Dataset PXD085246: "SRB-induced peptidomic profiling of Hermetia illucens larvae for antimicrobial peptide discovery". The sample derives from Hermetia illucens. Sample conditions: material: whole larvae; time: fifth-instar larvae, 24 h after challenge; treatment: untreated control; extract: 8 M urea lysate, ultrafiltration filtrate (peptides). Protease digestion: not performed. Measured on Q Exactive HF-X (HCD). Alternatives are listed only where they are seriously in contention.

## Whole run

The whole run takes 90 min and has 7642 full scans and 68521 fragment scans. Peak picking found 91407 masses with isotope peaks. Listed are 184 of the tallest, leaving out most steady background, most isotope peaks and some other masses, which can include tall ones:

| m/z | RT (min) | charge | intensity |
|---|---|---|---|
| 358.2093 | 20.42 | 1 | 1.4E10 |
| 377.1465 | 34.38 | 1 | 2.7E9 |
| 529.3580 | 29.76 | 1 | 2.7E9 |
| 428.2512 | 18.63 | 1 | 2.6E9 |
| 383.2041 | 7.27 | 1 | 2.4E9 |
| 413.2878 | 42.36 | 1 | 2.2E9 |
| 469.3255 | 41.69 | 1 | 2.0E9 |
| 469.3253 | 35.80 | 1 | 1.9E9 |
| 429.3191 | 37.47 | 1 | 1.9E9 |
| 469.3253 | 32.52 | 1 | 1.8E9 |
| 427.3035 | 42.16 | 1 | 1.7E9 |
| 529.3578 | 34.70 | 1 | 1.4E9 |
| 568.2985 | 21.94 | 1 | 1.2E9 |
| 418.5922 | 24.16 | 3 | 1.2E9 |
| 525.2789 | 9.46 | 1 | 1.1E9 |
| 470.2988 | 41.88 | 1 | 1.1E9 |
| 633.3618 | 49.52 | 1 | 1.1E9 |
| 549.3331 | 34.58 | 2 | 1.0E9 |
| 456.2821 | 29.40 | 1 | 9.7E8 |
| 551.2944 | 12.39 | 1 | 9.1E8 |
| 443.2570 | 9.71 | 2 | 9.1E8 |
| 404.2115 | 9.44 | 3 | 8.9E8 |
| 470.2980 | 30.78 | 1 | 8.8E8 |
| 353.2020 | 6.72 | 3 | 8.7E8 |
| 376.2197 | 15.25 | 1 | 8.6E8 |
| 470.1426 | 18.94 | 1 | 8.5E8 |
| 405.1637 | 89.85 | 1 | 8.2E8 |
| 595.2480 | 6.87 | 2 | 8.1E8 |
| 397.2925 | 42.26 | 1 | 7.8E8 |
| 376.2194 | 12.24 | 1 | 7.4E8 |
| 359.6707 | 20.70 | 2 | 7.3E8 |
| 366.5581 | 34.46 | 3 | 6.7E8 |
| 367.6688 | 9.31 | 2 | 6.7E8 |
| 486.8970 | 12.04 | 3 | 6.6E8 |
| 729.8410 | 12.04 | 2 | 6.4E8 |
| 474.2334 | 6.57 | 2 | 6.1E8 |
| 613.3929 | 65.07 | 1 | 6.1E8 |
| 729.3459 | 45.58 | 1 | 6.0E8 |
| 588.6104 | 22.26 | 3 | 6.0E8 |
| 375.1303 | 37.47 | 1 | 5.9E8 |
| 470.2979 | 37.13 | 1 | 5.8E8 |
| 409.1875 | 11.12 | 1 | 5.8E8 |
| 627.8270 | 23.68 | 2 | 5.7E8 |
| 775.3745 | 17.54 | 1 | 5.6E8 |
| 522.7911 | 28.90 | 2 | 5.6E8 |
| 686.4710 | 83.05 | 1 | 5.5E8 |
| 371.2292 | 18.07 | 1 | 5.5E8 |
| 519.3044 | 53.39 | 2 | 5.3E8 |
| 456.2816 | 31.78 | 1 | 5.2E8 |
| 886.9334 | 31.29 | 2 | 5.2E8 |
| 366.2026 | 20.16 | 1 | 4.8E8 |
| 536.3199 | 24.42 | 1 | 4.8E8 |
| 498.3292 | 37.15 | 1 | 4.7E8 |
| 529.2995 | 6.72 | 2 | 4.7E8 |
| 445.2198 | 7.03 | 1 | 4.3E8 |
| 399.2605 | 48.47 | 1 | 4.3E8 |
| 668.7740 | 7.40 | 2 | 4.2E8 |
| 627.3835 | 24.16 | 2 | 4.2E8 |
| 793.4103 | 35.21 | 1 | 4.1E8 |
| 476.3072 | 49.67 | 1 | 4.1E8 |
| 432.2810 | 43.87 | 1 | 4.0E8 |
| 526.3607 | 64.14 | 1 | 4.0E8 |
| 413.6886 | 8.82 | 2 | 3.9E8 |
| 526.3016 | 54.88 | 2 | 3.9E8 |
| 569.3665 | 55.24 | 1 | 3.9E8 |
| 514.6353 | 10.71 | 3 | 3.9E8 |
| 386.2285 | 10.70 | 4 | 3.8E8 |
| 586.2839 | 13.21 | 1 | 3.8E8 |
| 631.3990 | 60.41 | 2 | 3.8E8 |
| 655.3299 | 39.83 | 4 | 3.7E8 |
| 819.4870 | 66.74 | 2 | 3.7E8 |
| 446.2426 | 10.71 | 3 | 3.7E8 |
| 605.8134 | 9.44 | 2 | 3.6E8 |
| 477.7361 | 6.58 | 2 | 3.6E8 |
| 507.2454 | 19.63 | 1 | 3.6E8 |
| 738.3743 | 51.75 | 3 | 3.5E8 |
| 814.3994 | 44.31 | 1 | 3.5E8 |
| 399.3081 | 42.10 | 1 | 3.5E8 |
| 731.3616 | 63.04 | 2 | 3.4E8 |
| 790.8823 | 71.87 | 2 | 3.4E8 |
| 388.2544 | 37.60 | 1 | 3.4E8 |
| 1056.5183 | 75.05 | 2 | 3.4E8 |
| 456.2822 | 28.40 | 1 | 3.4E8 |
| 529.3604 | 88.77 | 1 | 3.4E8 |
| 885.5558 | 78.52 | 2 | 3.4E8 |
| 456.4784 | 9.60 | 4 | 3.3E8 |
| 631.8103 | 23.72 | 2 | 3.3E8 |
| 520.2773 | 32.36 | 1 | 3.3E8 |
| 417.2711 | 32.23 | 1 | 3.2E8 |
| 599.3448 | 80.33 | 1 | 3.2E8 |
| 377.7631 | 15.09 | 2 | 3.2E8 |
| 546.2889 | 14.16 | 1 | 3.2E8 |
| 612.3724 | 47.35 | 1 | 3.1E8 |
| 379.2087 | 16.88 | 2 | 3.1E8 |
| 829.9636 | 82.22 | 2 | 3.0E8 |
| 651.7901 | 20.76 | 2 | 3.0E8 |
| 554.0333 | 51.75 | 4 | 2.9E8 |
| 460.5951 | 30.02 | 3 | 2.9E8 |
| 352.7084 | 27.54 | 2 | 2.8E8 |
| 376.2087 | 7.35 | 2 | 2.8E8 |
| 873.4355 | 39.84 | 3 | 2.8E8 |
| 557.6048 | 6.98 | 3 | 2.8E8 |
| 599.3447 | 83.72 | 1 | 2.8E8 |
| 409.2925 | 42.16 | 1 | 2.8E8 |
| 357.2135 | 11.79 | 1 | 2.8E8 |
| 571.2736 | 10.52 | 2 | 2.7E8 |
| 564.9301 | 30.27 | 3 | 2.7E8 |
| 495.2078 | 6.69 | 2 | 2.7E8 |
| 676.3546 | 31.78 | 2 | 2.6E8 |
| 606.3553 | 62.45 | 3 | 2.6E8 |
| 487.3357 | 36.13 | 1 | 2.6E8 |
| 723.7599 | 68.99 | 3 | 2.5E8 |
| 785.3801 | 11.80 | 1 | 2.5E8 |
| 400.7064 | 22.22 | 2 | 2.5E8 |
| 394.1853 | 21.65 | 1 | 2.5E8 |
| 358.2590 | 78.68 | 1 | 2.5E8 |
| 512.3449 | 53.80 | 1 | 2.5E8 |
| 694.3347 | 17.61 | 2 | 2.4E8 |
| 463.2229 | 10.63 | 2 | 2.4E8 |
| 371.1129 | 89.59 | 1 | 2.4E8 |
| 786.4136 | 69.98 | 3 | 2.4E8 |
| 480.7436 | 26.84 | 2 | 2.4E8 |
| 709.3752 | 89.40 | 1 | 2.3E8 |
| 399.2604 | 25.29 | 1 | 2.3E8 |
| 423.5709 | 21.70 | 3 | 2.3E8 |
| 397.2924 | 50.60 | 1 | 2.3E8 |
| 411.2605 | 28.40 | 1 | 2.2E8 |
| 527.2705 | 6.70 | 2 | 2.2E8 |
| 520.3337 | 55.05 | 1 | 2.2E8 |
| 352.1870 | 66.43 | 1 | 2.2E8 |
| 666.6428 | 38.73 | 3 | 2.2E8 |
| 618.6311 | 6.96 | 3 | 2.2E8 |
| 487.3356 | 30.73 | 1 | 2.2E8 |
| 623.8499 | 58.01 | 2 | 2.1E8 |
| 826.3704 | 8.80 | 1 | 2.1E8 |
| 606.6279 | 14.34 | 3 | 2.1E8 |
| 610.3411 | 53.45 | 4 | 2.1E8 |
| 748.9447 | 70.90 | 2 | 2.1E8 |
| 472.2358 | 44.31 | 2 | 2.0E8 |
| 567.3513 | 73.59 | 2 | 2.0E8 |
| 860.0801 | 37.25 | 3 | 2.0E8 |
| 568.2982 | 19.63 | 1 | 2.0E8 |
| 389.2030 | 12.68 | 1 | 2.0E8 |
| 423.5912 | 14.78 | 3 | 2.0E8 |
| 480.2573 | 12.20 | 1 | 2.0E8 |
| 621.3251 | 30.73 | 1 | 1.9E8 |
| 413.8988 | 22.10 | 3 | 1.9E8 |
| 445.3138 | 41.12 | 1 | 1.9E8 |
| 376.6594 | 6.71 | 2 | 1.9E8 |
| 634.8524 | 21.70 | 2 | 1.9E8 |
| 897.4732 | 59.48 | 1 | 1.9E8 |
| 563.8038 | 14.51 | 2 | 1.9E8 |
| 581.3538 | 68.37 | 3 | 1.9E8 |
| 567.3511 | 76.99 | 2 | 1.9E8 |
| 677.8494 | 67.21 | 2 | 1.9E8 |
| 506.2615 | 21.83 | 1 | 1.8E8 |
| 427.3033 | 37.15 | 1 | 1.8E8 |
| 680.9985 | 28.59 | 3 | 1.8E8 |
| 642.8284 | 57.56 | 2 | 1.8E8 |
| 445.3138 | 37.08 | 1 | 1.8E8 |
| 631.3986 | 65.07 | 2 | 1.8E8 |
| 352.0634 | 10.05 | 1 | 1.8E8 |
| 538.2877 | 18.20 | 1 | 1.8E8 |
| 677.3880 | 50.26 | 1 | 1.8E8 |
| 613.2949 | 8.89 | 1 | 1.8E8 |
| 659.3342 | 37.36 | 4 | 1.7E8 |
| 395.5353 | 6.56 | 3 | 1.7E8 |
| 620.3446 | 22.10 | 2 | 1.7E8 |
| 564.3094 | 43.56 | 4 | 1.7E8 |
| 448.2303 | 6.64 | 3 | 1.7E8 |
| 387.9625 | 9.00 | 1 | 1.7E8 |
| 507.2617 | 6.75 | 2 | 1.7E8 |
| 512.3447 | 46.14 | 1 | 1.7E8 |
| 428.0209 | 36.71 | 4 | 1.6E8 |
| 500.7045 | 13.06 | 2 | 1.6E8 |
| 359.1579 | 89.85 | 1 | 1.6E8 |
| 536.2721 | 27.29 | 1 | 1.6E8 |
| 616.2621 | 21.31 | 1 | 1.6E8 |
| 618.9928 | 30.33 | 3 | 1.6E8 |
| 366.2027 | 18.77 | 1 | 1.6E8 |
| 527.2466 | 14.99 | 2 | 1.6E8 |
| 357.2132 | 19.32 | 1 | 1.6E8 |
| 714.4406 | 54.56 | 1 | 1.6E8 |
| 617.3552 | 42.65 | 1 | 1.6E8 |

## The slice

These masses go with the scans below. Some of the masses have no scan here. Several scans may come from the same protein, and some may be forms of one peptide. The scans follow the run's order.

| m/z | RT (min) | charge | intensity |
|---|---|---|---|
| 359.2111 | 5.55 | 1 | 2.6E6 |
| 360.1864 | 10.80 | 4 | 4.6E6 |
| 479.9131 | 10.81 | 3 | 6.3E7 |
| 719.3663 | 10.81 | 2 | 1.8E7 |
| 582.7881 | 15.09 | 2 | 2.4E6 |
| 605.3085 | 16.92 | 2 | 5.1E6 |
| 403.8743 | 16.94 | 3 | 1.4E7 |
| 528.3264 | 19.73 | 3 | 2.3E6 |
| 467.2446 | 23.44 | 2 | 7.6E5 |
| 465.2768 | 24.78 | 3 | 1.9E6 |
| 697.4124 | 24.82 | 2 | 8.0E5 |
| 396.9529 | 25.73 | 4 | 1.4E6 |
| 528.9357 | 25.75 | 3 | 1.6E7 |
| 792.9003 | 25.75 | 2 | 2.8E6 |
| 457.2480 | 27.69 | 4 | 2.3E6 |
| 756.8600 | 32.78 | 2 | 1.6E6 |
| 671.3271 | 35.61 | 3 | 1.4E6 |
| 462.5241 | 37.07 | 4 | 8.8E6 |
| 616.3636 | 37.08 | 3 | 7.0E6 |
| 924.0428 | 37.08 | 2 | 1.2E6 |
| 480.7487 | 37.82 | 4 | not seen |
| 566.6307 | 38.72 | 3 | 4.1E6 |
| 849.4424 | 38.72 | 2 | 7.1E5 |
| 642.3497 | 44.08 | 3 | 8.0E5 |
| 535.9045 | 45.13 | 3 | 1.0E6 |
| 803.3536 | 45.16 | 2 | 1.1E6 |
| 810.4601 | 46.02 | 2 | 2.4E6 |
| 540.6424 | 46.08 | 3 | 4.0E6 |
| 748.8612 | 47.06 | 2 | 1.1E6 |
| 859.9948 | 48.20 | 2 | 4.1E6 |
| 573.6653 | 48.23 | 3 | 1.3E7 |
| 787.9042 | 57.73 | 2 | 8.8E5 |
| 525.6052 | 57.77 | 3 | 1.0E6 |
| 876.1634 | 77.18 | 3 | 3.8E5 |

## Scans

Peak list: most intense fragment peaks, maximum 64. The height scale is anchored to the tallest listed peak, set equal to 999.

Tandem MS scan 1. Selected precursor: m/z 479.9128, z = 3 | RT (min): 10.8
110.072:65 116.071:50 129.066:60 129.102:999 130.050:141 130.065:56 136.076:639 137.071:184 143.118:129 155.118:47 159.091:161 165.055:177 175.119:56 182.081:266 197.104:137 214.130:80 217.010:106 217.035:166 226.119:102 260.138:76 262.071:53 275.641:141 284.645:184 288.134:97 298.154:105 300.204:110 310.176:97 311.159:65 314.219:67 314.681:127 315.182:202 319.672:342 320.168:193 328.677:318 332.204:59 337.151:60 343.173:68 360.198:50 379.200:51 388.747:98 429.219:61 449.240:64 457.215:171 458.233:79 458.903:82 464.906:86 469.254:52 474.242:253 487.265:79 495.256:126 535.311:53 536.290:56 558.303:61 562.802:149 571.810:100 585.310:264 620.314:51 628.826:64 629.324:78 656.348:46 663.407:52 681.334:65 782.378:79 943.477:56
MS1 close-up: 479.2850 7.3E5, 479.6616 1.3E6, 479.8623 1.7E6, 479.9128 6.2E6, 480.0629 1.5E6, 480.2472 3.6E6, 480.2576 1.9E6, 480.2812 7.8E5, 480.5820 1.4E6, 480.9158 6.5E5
Top hit: GRENKATWKANY, 0.99
Annotated peaks:
y1 182.08
y4 495.26
y5 681.33
y6 782.38
b2 214.13
b3 343.17
b4 457.22
b5 585.31
b6 656.35
b6(2+) 328.68
b7(2+) 379.20
b8 943.48
b9(2+) 536.29
b10(2+) 571.81
b11(2+) 628.83
b2-NH3 197.10
b5-NH3(2+) 284.65
b6-H2O(2+) 319.67
b6-NH3(2+) 320.17
b10-H2O(2+) 562.80
b11-NH3(2+) 620.31
a3 315.18
a4 429.22
precursor-NH3(3+) 474.24
int(TW-CO) 260.14
int(TW) 288.13
int(KATW) 487.27
imm(Y) 136.08
imm(W) 159.09
b11(2+) iso1 629.32

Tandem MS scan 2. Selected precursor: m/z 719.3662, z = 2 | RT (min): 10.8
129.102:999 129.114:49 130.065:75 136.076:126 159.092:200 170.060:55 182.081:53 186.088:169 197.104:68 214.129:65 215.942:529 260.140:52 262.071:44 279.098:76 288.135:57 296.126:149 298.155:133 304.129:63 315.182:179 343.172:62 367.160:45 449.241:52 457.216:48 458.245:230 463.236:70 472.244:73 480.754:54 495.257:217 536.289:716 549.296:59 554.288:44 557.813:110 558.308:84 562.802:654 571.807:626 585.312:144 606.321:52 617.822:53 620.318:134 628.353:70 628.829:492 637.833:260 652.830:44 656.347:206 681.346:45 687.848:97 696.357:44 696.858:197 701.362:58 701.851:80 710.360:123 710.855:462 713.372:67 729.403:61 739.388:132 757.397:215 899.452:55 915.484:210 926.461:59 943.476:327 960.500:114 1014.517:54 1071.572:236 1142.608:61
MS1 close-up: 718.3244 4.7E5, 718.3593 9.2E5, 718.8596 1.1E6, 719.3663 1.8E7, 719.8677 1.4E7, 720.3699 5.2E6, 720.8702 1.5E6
Same neutral mass as scan 1, in a different charge state and at about the same time. Shared peaks include scan 1's b5, b6, b8, b9(2+), b10(2+), b11(2+), y1 and y4.
Top hit: GRENKATWKANY, 0.99
Annotated peaks:
y1 182.08
y2 296.13
y3 367.16
y4 495.26
b2 214.13
b3 343.17
b4 457.22
b5 585.31
b6 656.35
b7 757.40
b8 943.48
b8(2+) 472.24
b9 1071.57
b9(2+) 536.29
b10 1142.61
b10(2+) 571.81
b11(2+) 628.83
y2-NH3 279.10
b2-NH3 197.10
b7-H2O 739.39
b8-H2O(2+) 463.24
b10-H2O(2+) 562.80
b11-NH3(2+) 620.32
a6 628.35
a7 729.40
a8 915.48
precursor-H2O(2+) 710.36
precursor-NH3(2+) 710.86
int(AN) 186.09
int(TW-CO) 260.14
int(TW) 288.14
int(WK) 315.18
imm(R) 129.11
imm(Y) 136.08
imm(W) 159.09

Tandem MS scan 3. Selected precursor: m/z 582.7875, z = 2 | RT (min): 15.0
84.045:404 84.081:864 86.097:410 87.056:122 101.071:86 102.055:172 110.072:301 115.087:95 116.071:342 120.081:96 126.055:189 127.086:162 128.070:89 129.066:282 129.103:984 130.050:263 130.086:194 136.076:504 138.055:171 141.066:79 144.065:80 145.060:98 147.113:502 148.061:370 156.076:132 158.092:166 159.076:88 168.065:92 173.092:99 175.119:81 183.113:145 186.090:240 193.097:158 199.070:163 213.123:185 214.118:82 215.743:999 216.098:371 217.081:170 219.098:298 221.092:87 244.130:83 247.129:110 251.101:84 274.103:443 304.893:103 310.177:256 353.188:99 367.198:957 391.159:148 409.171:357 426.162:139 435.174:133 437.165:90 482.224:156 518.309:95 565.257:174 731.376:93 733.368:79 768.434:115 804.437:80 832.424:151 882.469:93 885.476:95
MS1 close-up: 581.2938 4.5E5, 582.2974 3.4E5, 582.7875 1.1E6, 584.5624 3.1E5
Top hit: TNTM[Oxidation]RIVNAE, 0.85; something unlisted, 0.15
Annotated peaks:
y1 148.06
y2 219.10
b2 216.10
b6 733.37
y1-H2O 130.05
y8-CH4SO 885.48
b2-NH3 199.07
b7-CH4SO 768.43
imm(E-H2O) 84.05
imm(L/I) 86.10
imm(N) 87.06
imm(E) 102.06

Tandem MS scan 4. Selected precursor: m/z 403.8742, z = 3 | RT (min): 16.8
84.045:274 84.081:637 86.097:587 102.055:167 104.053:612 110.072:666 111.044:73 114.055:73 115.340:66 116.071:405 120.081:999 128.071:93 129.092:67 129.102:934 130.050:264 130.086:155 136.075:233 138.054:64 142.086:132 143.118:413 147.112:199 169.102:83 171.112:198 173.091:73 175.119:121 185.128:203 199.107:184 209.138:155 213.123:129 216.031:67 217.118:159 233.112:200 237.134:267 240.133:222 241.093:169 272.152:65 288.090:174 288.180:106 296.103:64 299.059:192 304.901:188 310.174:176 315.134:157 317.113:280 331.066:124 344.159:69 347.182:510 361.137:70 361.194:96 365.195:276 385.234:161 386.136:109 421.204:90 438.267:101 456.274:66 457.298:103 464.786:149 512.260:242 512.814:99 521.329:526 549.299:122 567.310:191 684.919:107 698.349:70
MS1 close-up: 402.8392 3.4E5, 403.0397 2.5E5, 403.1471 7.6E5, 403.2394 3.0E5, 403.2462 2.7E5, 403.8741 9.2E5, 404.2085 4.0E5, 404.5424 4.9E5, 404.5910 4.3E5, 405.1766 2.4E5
Top hit: HVQFMEKYK, 0.99
Annotated peaks:
y1 147.11
y2 310.17
y3 438.27
y4 567.31
y5 698.35
b2 237.13
b3 365.20
b4 512.26
y1-H2O 129.10
y1-NH3 130.09
y4-H2O 549.30
b3-H2O 347.18
a2 209.14
int(EKY) 421.20
imm(E-H2O) 84.05
imm(K-NH3) 84.08
imm(E) 102.06
imm(M) 104.05
imm(H) 110.07
imm(F) 120.08
imm(Y) 136.08

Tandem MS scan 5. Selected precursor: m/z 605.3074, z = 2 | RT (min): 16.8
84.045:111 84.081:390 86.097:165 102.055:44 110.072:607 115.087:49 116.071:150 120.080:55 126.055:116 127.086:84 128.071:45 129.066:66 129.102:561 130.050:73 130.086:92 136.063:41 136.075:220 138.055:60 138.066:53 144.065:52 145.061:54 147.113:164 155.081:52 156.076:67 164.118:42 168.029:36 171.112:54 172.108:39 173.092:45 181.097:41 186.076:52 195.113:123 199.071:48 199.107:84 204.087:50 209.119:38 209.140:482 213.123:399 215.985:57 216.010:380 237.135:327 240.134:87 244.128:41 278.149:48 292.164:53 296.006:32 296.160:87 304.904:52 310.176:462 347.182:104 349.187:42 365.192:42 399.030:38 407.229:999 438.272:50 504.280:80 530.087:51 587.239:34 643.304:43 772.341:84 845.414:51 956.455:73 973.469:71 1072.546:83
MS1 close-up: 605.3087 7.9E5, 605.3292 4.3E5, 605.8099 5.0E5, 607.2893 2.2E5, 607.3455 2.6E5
Same neutral mass as scan 4, at another charge and at about the same time. The peaks in common include scan 4's b2, b3, y1, y2 and y3.
Top hit: HVQFMEKYK, 0.99
Annotated peaks:
y1 147.11
y2 310.18
y3 438.27
y6 845.41
y7 973.47
y8 1072.55
b2 237.14
b3 365.19
b5 643.30
b6 772.34
y1-H2O 129.10
y1-NH3 130.09
y2-H2O 292.16
y7-NH3 956.46
b3-H2O 347.18
a2 209.14
imm(E-H2O) 84.05
imm(K-NH3) 84.08
imm(E) 102.06
imm(H) 110.07
imm(F) 120.08
imm(Y) 136.08

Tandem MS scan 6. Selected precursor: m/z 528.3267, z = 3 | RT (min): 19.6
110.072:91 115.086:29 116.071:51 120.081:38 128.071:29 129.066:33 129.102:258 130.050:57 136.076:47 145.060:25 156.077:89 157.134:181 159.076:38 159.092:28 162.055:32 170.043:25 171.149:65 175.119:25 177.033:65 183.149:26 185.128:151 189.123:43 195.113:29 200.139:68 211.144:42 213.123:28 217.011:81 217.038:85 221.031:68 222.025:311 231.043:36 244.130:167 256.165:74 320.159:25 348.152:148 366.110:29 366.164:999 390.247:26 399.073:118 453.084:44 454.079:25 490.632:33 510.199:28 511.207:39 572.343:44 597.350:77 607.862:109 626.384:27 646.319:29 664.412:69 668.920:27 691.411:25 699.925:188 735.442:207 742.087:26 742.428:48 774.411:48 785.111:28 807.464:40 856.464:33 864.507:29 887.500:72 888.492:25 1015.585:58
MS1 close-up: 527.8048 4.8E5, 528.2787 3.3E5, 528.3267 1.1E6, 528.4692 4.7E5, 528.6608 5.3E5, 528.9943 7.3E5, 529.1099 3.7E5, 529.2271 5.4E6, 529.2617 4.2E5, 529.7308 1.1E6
Top hit: IAAIAKKIKERNLD, 0.99
Annotated peaks:
y5 646.32
y6 774.41
y7 887.50
y8 1015.59
y9(2+) 572.34
y10(2+) 607.86
y11(2+) 664.41
y12(2+) 699.93
y13(2+) 735.44
y13(3+) 490.63
b2 185.13
b3 256.17
b12(2+) 668.92
y12-NH3(2+) 691.41
a2 157.13

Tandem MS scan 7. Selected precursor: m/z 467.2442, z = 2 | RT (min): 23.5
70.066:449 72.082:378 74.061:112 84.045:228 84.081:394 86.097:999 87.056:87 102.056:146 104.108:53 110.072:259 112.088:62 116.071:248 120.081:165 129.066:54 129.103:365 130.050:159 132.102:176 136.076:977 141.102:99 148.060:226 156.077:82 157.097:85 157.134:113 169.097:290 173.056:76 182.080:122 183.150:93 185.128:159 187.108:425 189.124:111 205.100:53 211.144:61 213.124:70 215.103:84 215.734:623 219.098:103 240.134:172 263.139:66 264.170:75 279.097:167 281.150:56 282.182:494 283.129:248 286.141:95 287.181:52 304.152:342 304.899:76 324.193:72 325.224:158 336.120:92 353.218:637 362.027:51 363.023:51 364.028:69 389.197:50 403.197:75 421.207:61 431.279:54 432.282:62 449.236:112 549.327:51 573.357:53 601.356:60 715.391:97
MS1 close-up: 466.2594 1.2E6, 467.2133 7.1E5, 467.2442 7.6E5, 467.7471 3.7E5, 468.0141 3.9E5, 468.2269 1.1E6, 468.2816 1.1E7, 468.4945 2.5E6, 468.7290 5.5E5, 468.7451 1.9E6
Top hit: TMRIVNAE, 0.45; something unlisted, 0.55
Annotated peaks:
y1 148.06
y2 219.10
b3 389.20
b5 601.36
b6 715.39
y1-H2O 130.05
a1 74.06
a2 205.10
a5 573.36
imm(V) 72.08
imm(E-H2O) 84.05
imm(L/I) 86.10
imm(N) 87.06
imm(E) 102.06
imm(R-NH3) 112.09

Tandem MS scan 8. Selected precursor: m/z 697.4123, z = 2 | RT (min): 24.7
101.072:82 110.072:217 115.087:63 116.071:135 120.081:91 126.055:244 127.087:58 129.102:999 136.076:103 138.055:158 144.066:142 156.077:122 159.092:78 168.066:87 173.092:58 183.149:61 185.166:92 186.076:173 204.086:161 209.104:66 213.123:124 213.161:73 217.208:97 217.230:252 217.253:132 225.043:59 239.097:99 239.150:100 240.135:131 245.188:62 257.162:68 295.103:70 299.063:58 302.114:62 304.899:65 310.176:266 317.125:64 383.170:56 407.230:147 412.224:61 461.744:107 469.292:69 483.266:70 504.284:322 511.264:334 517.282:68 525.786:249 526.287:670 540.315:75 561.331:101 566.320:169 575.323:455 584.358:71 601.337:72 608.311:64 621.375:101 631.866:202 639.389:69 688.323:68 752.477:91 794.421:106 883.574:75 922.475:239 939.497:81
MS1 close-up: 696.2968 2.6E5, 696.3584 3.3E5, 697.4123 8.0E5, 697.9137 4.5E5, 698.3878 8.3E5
Top hit: KSSHAPSVQKVLL, 0.95
Annotated peaks:
y2 245.19
y8 883.57
b5 511.26
b6 608.31
b8 794.42
b9 922.48
b9(2+) 461.74
b10(2+) 525.79
b11(2+) 575.32
b12(2+) 631.87
y9-NH3(2+) 469.29
b10-NH3(2+) 517.28
b11-H2O(2+) 566.32
a5 483.27
int(SSHA) 383.17
int(PSVQ) 412.22
int(PSVQK) 540.32
int(PSVQKV) 639.39
imm(Q) 101.07
imm(H) 110.07

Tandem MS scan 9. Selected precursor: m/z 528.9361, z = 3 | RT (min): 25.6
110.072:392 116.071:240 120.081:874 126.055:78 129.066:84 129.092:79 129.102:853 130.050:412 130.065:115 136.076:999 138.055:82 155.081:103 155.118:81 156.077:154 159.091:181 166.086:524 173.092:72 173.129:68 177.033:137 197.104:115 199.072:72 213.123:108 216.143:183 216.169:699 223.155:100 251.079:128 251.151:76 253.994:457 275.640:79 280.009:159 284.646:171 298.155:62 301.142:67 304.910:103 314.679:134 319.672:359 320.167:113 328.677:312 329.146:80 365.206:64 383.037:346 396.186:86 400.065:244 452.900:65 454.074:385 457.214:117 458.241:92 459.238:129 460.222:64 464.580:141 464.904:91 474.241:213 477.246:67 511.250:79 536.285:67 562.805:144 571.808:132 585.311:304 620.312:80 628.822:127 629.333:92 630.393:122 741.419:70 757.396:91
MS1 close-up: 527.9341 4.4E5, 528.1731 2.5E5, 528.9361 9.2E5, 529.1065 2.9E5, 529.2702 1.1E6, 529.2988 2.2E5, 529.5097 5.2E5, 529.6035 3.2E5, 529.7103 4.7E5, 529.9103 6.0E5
Against scan 2, the neutral mass is about 147.07 Da heavier. Shared peaks include scan 2's b4, b5, b7, b9(2+), b10(2+) and b11(2+). Shifted by that mass: scan 2's y1 to 329.15 (y2 here).
Top hit: GRENKATWKANYF, 0.99
Annotated peaks:
y1 166.09
y2 329.15
b4 457.21
b5 585.31
b6(2+) 328.68
b7 757.40
b9(2+) 536.29
b10(2+) 571.81
b11(2+) 628.82
b2-NH3 197.10
b5-NH3(2+) 284.65
b6-H2O(2+) 319.67
b6-NH3(2+) 320.17
b10-H2O(2+) 562.81
b11-NH3(2+) 620.31
int(KANY) 477.25
imm(F) 120.08
imm(Y) 136.08
imm(W) 159.09

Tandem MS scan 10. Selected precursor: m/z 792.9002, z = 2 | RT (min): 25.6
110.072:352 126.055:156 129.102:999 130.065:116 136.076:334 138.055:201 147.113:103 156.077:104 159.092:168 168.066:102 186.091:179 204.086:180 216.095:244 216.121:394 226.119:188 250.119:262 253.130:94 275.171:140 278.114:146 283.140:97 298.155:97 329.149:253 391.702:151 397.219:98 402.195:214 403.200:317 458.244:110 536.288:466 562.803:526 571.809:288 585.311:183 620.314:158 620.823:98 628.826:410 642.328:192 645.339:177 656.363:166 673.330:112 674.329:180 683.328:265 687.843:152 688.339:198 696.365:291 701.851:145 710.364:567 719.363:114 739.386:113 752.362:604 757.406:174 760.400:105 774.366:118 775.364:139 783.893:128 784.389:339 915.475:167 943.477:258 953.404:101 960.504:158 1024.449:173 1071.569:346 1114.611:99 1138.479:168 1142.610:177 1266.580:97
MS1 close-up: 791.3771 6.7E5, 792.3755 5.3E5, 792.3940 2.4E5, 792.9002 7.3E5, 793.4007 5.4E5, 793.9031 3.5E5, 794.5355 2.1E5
The same neutral mass as scan 9, in a different charge state and at about the same time. Recurring here: that scan's b5, b7, b9(2+), b10(2+), b11(2+) and y2.
Top hit: GRENKATWKANYF, 0.99
Annotated peaks:
y2 329.15
y5 642.33
b5 585.31
b7 757.41
b8 943.48
b9 1071.57
b9(2+) 536.29
b10 1142.61
b10(2+) 571.81
b11(2+) 628.83
b12(2+) 710.36
b7-H2O 739.39
b10-H2O(2+) 562.80
b11-NH3(2+) 620.31
b12-NH3(2+) 701.85
a10 1114.61
precursor-H2O(2+) 783.89
precursor-NH3(2+) 784.39
imm(Y) 136.08
imm(W) 159.09

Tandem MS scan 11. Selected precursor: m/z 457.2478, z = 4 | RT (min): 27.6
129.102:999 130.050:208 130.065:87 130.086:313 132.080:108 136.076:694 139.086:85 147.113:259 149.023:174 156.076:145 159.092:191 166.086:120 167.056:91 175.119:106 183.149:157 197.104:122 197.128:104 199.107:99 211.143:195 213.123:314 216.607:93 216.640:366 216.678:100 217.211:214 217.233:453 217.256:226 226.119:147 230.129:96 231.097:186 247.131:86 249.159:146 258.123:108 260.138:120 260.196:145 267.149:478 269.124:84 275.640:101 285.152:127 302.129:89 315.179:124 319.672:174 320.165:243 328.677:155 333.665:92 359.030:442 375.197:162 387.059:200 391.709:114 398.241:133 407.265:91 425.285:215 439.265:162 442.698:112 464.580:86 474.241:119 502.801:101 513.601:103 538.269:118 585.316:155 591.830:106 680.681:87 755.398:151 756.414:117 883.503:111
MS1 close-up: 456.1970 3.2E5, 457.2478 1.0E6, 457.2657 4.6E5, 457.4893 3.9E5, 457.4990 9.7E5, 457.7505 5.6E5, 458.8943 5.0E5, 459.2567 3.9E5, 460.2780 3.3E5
Top hit: GRENKATWKANYFLK, 0.99
Annotated peaks:
y1 147.11
y2 260.20
y3 407.27
y7 883.50
b6(2+) 328.68
y1-H2O 129.10
y1-NH3 130.09
b2-NH3 197.10
b6-H2O(2+) 319.67
b6-NH3(2+) 320.17
a3 315.18
int(NYFL) 538.27
imm(Y) 136.08
imm(W) 159.09

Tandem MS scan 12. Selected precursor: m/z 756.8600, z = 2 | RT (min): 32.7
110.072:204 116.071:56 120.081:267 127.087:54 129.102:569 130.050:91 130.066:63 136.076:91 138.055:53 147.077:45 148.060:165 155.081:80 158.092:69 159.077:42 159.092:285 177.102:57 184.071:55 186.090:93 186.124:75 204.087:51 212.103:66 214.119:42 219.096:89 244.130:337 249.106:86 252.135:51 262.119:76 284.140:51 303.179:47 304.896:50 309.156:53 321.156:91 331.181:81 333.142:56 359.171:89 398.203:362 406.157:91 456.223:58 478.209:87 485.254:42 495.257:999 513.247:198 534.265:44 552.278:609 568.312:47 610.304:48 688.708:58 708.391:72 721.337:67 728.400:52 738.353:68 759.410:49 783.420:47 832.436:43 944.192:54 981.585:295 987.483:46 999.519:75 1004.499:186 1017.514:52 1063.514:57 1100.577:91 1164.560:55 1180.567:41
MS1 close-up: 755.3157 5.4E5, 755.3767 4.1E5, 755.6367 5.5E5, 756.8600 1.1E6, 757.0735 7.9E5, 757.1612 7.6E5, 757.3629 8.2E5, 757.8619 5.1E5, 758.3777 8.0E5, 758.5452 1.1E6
Top hit: GSGFTNTM[Oxidation]RIVNAE, 0.90
Annotated peaks:
y1 148.06
y2 219.10
y3 333.14
y9 1063.51
y10 1164.56
b11 1180.57
y1-H2O 130.05
y9-CH4SO 999.52
b3-H2O 184.07
imm(F) 120.08

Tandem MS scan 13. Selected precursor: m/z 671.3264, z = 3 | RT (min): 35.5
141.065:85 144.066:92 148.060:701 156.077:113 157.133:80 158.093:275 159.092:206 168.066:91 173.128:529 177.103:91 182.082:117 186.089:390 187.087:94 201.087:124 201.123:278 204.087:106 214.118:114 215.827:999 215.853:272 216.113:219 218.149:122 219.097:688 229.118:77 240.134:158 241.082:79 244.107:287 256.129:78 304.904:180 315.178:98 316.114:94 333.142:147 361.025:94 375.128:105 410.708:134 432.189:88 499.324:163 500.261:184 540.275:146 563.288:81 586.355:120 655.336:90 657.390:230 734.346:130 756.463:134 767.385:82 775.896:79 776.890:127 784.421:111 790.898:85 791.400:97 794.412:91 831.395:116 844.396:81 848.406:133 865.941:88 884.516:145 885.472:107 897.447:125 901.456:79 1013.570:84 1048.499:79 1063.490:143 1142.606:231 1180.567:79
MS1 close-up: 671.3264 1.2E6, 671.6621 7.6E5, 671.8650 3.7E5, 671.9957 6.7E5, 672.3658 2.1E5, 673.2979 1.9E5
Relative to scan 12, this peptide measures about 499.25 Da heavier. Shared peaks include scan 12's y1, y2 and y3.
Top hit: GWKQGSGFTNTM[Oxidation]RIVNAE, 0.99
Annotated peaks:
y1 148.06
y2 219.10
y3 333.14
b2 244.11
b4 500.26
b8 848.41
b10 1063.49
b13(2+) 734.35
b14(2+) 790.90
b16(2+) 897.45
y2-H2O 201.09
y3-NH3 316.11
y7-NH3 831.40
a2 216.11
imm(W) 159.09
b14(2+) iso1 791.40
Another precursor seems to contribute: TVEEQVASPALKA, charge 2, m/z 671.87; its peaks: b2 201.12, y2 218.15, y5 499.32, y6 586.36, y7 657.39, y8 756.46, y9 884.52, y10 1013.57, y11 1142.61

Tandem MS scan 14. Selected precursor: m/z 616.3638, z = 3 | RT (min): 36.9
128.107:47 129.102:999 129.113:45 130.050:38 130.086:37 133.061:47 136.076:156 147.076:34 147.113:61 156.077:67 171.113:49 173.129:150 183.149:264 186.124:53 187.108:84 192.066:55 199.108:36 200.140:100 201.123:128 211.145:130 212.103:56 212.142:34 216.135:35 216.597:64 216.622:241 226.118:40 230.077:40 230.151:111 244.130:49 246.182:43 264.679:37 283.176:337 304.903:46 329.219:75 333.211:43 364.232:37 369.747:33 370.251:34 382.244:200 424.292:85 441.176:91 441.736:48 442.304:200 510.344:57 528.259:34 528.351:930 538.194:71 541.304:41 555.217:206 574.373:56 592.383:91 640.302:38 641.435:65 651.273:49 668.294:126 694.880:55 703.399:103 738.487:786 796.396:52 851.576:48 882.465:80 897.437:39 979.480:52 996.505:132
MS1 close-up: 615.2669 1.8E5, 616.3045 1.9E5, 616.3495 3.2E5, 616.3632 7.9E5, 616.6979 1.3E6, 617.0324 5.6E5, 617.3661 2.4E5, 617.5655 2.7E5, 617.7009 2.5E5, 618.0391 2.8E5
Top hit: VTKIPNNDNLPLPGKVK, 0.99
Annotated peaks:
y1 147.11
y2 246.18
y5 528.35
y5(2+) 264.68
y6 641.44
y7 738.49
y7(2+) 369.75
y8 851.58
y13(2+) 703.40
b2 201.12
b3 329.22
b4 442.30
b8 882.47
b8(2+) 441.74
b9 996.51
y1-H2O 129.10
y1-NH3 130.09
y13-NH3(2+) 694.88
b4-H2O 424.29
b9-NH3 979.48
a2 173.13
int(IP-CO) 183.15
int(GK) 186.12
int(IP) 211.15
int(PN) 212.10
int(ND) 230.08
int(TK) 230.15
int(PGK) 283.18
int(PGKV) 382.24
int(PNND) 441.18
int(PNNDN) 555.22
int(PLPGKV) 592.38

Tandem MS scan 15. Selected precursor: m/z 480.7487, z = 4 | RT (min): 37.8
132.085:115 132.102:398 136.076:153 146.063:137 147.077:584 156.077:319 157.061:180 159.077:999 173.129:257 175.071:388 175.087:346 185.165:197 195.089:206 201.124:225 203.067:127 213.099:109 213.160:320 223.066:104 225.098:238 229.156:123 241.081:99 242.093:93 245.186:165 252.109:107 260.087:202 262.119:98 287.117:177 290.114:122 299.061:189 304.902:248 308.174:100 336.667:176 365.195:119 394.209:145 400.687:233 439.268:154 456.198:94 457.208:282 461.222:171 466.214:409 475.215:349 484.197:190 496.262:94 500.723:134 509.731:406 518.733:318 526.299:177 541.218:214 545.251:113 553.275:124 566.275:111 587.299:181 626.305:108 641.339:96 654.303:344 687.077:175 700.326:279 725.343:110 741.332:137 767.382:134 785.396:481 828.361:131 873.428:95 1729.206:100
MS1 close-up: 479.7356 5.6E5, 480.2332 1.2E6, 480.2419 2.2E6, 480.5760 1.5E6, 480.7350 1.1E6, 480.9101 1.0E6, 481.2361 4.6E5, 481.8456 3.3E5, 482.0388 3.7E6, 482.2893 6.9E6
Top hit: unassigned

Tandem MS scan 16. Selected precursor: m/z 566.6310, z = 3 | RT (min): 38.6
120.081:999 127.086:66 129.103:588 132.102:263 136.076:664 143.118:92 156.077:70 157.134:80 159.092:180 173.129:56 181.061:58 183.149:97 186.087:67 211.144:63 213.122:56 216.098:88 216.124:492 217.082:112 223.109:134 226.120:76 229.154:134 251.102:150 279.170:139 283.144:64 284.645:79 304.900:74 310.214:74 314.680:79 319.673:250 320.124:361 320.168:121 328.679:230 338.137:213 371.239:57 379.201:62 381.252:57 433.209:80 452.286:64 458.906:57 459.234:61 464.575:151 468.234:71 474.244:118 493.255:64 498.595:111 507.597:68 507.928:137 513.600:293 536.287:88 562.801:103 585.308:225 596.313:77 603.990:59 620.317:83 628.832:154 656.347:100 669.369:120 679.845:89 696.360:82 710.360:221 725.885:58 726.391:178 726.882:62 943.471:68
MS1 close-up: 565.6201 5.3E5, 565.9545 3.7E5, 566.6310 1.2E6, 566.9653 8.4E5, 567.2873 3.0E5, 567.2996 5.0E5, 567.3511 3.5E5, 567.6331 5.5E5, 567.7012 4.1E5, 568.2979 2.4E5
Relative to scan 9, this peptide measures about 113.08 Da heavier. The peaks in common include scan 9's b5, b6(2+), b9(2+) and b11(2+). Shifted by that mass: that scan's y1 to 279.17 (y2 here).
Top hit: GRENKATWKANYFL, 0.99
Annotated peaks:
y1 132.10
y2 279.17
b5 585.31
b6 656.35
b6(2+) 328.68
b7(2+) 379.20
b8 943.47
b9(2+) 536.29
b11(2+) 628.83
b12(2+) 710.36
b5-NH3(2+) 284.65
b6-H2O(2+) 319.67
b6-NH3(2+) 320.17
b10-H2O(2+) 562.80
b11-NH3(2+) 620.32
int(AN) 186.09
imm(F) 120.08
imm(Y) 136.08
imm(W) 159.09

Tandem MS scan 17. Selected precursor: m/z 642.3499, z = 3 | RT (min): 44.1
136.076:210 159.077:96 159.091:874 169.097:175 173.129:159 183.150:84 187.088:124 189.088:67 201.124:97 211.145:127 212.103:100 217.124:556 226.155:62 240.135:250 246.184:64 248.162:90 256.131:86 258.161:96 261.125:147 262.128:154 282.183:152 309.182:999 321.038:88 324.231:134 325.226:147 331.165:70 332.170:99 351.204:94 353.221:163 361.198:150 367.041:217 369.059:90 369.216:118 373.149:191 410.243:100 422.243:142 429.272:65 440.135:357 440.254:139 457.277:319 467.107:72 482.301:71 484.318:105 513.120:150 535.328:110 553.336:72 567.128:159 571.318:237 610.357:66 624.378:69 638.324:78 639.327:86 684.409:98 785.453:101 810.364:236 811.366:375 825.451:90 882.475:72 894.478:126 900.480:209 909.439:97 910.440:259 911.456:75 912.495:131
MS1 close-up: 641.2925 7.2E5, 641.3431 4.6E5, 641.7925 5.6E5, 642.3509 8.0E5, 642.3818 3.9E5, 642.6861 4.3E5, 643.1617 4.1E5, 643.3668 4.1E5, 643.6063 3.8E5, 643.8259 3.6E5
Top hit: STNPKPSISIDTINPNVK, 0.99
Annotated peaks:
y2 246.18
y4 457.28
y5 571.32
y6 684.41
y7 785.45
y8 900.48
b2 189.09
b8 825.45
b9 912.50
y4-NH3 440.25
y8-H2O 882.48
b5-NH3(2+) 256.13
b9-H2O 894.48

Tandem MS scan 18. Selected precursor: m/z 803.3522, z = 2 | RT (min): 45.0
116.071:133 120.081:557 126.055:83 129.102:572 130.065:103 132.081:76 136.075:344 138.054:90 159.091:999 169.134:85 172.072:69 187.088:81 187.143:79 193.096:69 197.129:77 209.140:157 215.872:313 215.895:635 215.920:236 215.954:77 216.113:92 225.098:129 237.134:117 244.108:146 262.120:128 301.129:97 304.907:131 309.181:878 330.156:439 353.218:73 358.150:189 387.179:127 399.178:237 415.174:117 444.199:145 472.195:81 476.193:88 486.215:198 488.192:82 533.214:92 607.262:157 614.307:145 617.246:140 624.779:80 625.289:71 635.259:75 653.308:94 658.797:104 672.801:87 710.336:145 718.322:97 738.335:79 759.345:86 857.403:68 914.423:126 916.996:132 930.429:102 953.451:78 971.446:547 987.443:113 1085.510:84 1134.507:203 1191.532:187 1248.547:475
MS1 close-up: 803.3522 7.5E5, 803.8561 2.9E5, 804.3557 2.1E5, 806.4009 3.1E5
Top hit: GGGWGGYGGGWKSHGW, 0.99
Annotated peaks:
y2 262.12
y3 399.18
y4 486.22
y5 614.31
y7 857.40
y8 914.42
y9 971.45
y10 1134.51
y11 1191.53
y12 1248.55
y12(2+) 624.78
b3 172.07
b4 358.15
b5 415.17
b6 472.20
b7 635.26
b14(2+) 672.80
y1-H2O 187.09
y2-H2O 244.11
y9-H2O 953.45
b7-H2O 617.25
a4 330.16
a5 387.18
a6 444.20
a7 607.26
int(GGW) 301.13
imm(Y) 136.08
imm(W) 159.09

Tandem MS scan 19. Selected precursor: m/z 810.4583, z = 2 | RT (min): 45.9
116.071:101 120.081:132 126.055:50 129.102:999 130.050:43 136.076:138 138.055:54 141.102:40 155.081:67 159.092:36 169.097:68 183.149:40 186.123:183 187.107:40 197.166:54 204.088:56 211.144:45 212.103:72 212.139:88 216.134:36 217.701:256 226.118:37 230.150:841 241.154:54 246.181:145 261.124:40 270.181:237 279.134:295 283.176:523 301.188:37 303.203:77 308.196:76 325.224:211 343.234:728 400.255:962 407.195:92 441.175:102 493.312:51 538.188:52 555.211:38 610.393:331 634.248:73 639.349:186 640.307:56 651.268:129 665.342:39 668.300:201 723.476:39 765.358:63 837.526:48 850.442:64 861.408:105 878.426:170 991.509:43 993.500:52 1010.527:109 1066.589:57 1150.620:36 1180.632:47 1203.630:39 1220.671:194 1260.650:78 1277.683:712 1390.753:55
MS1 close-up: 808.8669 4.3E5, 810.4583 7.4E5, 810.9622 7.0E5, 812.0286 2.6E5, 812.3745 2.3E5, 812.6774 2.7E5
Top hit: TKIPNNDNLPLPGKV, 0.99
Annotated peaks:
y2 246.18
y3 303.20
y4 400.26
y6 610.39
y7 723.48
y8 837.53
y10 1066.59
y11 1180.63
y12 1277.68
y12(2+) 639.35
b2 230.15
b3 343.23
b9 1010.53
b11 1220.67
y12-NH3 1260.65
b2-H2O 212.14
b3-H2O 325.22
b9-NH3 993.50
b11-NH3 1203.63
int(PG) 155.08
int(IP-CO) 183.15
int(GK) 186.12
int(IP) 211.14
int(PN) 212.10
int(PGK) 283.18
int(PLP) 308.20
int(PNND) 441.18
int(PLPGK) 493.31
int(PNNDNL) 668.30

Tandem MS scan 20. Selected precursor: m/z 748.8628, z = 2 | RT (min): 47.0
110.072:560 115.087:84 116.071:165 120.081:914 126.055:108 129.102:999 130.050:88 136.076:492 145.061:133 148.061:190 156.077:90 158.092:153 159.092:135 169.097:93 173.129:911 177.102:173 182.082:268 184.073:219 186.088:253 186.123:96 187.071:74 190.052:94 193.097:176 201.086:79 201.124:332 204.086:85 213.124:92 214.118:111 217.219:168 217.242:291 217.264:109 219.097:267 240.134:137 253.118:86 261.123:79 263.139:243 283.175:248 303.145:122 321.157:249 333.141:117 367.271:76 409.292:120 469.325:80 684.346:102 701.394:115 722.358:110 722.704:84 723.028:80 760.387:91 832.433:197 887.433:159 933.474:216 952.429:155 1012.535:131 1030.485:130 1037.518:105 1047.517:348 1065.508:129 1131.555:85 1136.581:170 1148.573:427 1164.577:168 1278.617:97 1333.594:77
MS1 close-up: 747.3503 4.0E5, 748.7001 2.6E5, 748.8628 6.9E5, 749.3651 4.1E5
Compared with scan 12, this peptide measures about 15.99 Da lighter. Shared peaks include scan 12's y1, y2 and y3. Shifted by that mass: that scan's b11 to 1164.58, y9 to 1047.52, y10 to 1148.57.
Top hit: GSGFTNTMRIVNAE, 0.99
Annotated peaks:
y1 148.06
y2 219.10
y3 333.14
y6 701.39
y7 832.43
y8 933.47
y9 1047.52
y10 1148.57
b2 145.06
b9 952.43
b10 1065.51
b11 1164.58
b12 1278.62
y1-H2O 130.05
y2-H2O 201.09
y9-NH3 1030.49
y10-NH3 1131.56
b3-H2O 184.07
a10 1037.52
a11 1136.58
imm(F) 120.08

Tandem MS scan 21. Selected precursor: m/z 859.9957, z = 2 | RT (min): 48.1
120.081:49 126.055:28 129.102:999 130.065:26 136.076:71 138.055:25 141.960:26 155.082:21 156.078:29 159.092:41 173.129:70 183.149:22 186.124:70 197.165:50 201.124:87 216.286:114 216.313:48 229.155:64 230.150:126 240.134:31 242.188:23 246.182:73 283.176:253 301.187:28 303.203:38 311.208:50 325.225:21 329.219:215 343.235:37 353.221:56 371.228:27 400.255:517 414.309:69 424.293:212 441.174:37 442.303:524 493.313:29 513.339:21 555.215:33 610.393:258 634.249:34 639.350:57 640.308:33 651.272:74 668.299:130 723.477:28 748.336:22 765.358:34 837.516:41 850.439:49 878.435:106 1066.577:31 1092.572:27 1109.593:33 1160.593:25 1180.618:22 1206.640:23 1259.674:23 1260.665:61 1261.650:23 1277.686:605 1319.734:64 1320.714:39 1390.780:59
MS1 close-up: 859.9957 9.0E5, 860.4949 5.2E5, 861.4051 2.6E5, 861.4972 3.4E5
Compared with scan 19, this peptide measures about 99.07 Da heavier. Recurring here: scan 19's y2, y3, y4, y6, y7, y8, y12 and y12(2+). Moved by the same mass: scan 19's b2 to 329.22 (b3 here), b3 to 442.30 (b4 here), b9 to 1109.59 (b10 here), b11 to 1319.73 (b12 here).
Top hit: VTKIPNNDNLPLPGKV, 0.99
Annotated peaks:
y2 246.18
y3 303.20
y4 400.26
y5 513.34
y6 610.39
y7 723.48
y8 837.52
y12 1277.69
y12(2+) 639.35
y13 1390.78
b2 201.12
b3 329.22
b4 442.30
b10 1109.59
b11 1206.64
b12 1319.73
y2-NH3 229.16
y12-H2O 1259.67
y12-NH3 1260.67
b3-H2O 311.21
b4-H2O 424.29
b10-NH3 1092.57
a2 173.13
a4 414.31
int(PG) 155.08
int(GK) 186.12
int(TK) 230.15
int(KI) 242.19
int(PGK) 283.18
int(TKI-H2O) 325.23
int(TKI) 343.24
int(PNND) 441.17
int(PLPGK) 493.31
int(PNNDN) 555.22
int(PNNDNL) 668.30

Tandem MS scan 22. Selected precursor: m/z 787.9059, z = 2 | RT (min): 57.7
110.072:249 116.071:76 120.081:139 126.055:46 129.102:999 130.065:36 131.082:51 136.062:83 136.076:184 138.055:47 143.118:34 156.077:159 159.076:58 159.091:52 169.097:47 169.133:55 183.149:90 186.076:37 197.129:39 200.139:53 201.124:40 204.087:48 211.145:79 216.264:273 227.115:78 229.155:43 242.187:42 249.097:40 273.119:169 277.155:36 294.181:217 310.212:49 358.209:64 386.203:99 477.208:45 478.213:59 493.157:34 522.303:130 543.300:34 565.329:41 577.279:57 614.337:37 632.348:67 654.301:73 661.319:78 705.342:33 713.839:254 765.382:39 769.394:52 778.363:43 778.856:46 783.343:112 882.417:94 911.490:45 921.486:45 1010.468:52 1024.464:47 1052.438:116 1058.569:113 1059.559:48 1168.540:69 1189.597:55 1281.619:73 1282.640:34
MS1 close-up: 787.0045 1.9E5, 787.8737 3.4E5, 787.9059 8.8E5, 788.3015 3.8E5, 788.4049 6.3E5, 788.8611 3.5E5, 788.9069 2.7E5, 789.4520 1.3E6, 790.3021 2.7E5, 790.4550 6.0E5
Top hit: SANLMHEVQTGLKF, 0.99
Annotated peaks:
y2 294.18
y5 565.33
y8 921.49
y9 1058.57
y10 1189.60
b2 159.08
b3 273.12
b4 386.20
b6 654.30
b7 783.34
b8 882.42
b9 1010.47
b11 1168.54
b12 1281.62
y2-NH3 277.16
a2 131.08
a4 358.21
imm(H) 110.07
imm(F) 120.08

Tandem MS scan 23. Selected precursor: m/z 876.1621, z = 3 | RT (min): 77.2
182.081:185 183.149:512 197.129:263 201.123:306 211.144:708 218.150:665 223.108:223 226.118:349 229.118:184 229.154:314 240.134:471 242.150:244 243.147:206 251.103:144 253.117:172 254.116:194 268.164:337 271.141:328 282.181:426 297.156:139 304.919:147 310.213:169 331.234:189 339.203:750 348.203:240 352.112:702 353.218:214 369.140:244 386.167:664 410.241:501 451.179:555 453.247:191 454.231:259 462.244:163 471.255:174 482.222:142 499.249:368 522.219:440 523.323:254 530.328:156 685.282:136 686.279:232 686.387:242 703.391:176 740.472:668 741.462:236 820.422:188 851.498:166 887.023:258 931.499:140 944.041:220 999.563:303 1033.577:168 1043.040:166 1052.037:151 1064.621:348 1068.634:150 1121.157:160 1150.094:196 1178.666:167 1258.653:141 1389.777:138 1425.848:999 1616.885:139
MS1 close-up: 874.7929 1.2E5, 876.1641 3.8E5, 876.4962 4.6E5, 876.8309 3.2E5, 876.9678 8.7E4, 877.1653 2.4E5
Top hit: GNVDILQNPLHPLFSLQPLQAIKA, 0.90
Annotated peaks:
y2 218.15
y3 331.23
y5 530.33
y7 740.47
y10 1068.63
y13 1425.85
y16(2+) 887.02
y17(2+) 944.04
y19(2+) 1064.62
y20(2+) 1121.16
y21(2+) 1178.67
b3 271.14
b4 386.17
b5 499.25
y2-NH3 201.12
y8-NH3 851.50
y18-NH3(2+) 999.56
b3-NH3 254.12
b4-NH3 369.14
b5-NH3 482.22
a3 243.15
a5 471.26
int(LQP) 339.20
int(PLH) 348.20
int(PLQA) 410.24
int(LQNP) 453.25
int(NPLH) 462.24
int(PLQAI) 523.32
int(PLFSLQ) 686.39

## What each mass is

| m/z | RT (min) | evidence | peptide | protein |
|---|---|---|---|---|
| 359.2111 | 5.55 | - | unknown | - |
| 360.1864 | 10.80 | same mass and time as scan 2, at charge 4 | GRENKATWKANY | 60S acidic ribosomal protein P0 (A0A7R8UKZ6) |
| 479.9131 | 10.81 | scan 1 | GRENKATWKANY | 60S acidic ribosomal protein P0 (A0A7R8UKZ6) |
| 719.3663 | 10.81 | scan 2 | GRENKATWKANY | 60S acidic ribosomal protein P0 (A0A7R8UKZ6) |
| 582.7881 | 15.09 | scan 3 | TNTM[Oxidation]RIVNAE | Pyruvate kinase (A0A7R8UQ63) |
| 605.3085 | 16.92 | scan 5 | HVQFMEKYK | alanine transaminase (A0A7R8V0I8) |
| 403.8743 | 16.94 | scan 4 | HVQFMEKYK | alanine transaminase (A0A7R8V0I8) |
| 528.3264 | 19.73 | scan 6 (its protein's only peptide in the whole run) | IAAIAKKIKERNLD | Phosphotransferase (A0A7R8V8S4) (rests on one peptide) |
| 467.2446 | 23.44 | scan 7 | TMRIVNAE (only a guess) | Pyruvate kinase (A0A7R8UQ63), if the peptide is right |
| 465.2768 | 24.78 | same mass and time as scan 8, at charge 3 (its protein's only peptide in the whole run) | KSSHAPSVQKVLL | Mitochondrial-processing peptidase subunit beta (A0A7R8URV9) (rests on one peptide) |
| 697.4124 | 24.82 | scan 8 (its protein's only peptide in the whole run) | KSSHAPSVQKVLL | Mitochondrial-processing peptidase subunit beta (A0A7R8URV9) (rests on one peptide) |
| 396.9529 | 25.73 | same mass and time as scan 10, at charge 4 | GRENKATWKANYF | 60S acidic ribosomal protein P0 (A0A7R8UKZ6) |
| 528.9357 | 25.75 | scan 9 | GRENKATWKANYF | 60S acidic ribosomal protein P0 (A0A7R8UKZ6) |
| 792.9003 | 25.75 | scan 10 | GRENKATWKANYF | 60S acidic ribosomal protein P0 (A0A7R8UKZ6) |
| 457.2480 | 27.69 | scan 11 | GRENKATWKANYFLK | 60S acidic ribosomal protein P0 (A0A7R8UKZ6) |
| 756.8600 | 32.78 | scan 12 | GSGFTNTM[Oxidation]RIVNAE | Pyruvate kinase (A0A7R8UQ63) |
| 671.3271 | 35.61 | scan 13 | GWKQGSGFTNTM[Oxidation]RIVNAE | Pyruvate kinase (A0A7R8UQ63) |
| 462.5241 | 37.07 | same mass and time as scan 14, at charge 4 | VTKIPNNDNLPLPGKVK | Uncharacterized protein (A0A7R8YWS3) |
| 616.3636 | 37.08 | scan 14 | VTKIPNNDNLPLPGKVK | Uncharacterized protein (A0A7R8YWS3) |
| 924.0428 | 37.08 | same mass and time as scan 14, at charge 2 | VTKIPNNDNLPLPGKVK | Uncharacterized protein (A0A7R8YWS3) |
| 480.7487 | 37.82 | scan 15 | unknown | - |
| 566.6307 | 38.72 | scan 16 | GRENKATWKANYFL | 60S acidic ribosomal protein P0 (A0A7R8UKZ6) |
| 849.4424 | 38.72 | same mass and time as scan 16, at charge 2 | GRENKATWKANYFL | 60S acidic ribosomal protein P0 (A0A7R8UKZ6) |
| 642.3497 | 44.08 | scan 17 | STNPKPSISIDTINPNVK | alanine transaminase (A0A7R8V0I8) |
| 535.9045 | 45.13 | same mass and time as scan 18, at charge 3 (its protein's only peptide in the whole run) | GGGWGGYGGGWKSHGW | Uncharacterized protein (A0A7R8YYP8) (rests on one peptide) |
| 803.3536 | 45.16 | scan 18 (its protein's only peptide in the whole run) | GGGWGGYGGGWKSHGW | Uncharacterized protein (A0A7R8YYP8) (rests on one peptide) |
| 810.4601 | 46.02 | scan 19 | TKIPNNDNLPLPGKV | Uncharacterized protein (A0A7R8YWS3) |
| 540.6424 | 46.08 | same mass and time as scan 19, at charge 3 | TKIPNNDNLPLPGKV | Uncharacterized protein (A0A7R8YWS3) |
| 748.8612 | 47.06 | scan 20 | GSGFTNTMRIVNAE | Pyruvate kinase (A0A7R8UQ63) |
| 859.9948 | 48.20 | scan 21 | VTKIPNNDNLPLPGKV | Uncharacterized protein (A0A7R8YWS3) |
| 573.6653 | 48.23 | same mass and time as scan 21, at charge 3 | VTKIPNNDNLPLPGKV | Uncharacterized protein (A0A7R8YWS3) |
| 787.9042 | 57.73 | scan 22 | SANLMHEVQTGLKF | L-lactate dehydrogenase (A0A7R8UMX3) |
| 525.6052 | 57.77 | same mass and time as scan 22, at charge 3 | SANLMHEVQTGLKF | L-lactate dehydrogenase (A0A7R8UMX3) |
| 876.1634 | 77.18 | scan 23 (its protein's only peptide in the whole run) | GNVDILQNPLHPLFSLQPLQAIKA | Uncharacterized protein (A0A7R8ULE2) (rests on one peptide) |

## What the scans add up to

- Scans 1, 2, 9, 10, 11 and 16: 4 peptides of 60S acidic ribosomal protein P0 (HERILL_LOCUS5587, A0A7R8UKZ6). These scans cover residues 2-16 of its 317 residues.
- Scans 3, 12, 13 and 20: 3 peptides of Pyruvate kinase (HERILL_LOCUS7811, A0A7R8UQ63). These scans cover residues 551-568 of its 568 residues. Scan 7 may belong here too.
- Scans 4, 5 and 17: 2 peptides of alanine transaminase (HERILL_LOCUS13065, A0A7R8V0I8). These scans cover residues 2-19 and 475-483 of its 483 residues.
- Scans 14, 19 and 21: 3 peptides of Uncharacterized protein (HERILL_LOCUS11319, A0A7R8YWS3). These scans cover residues 145-161 of its 167 residues.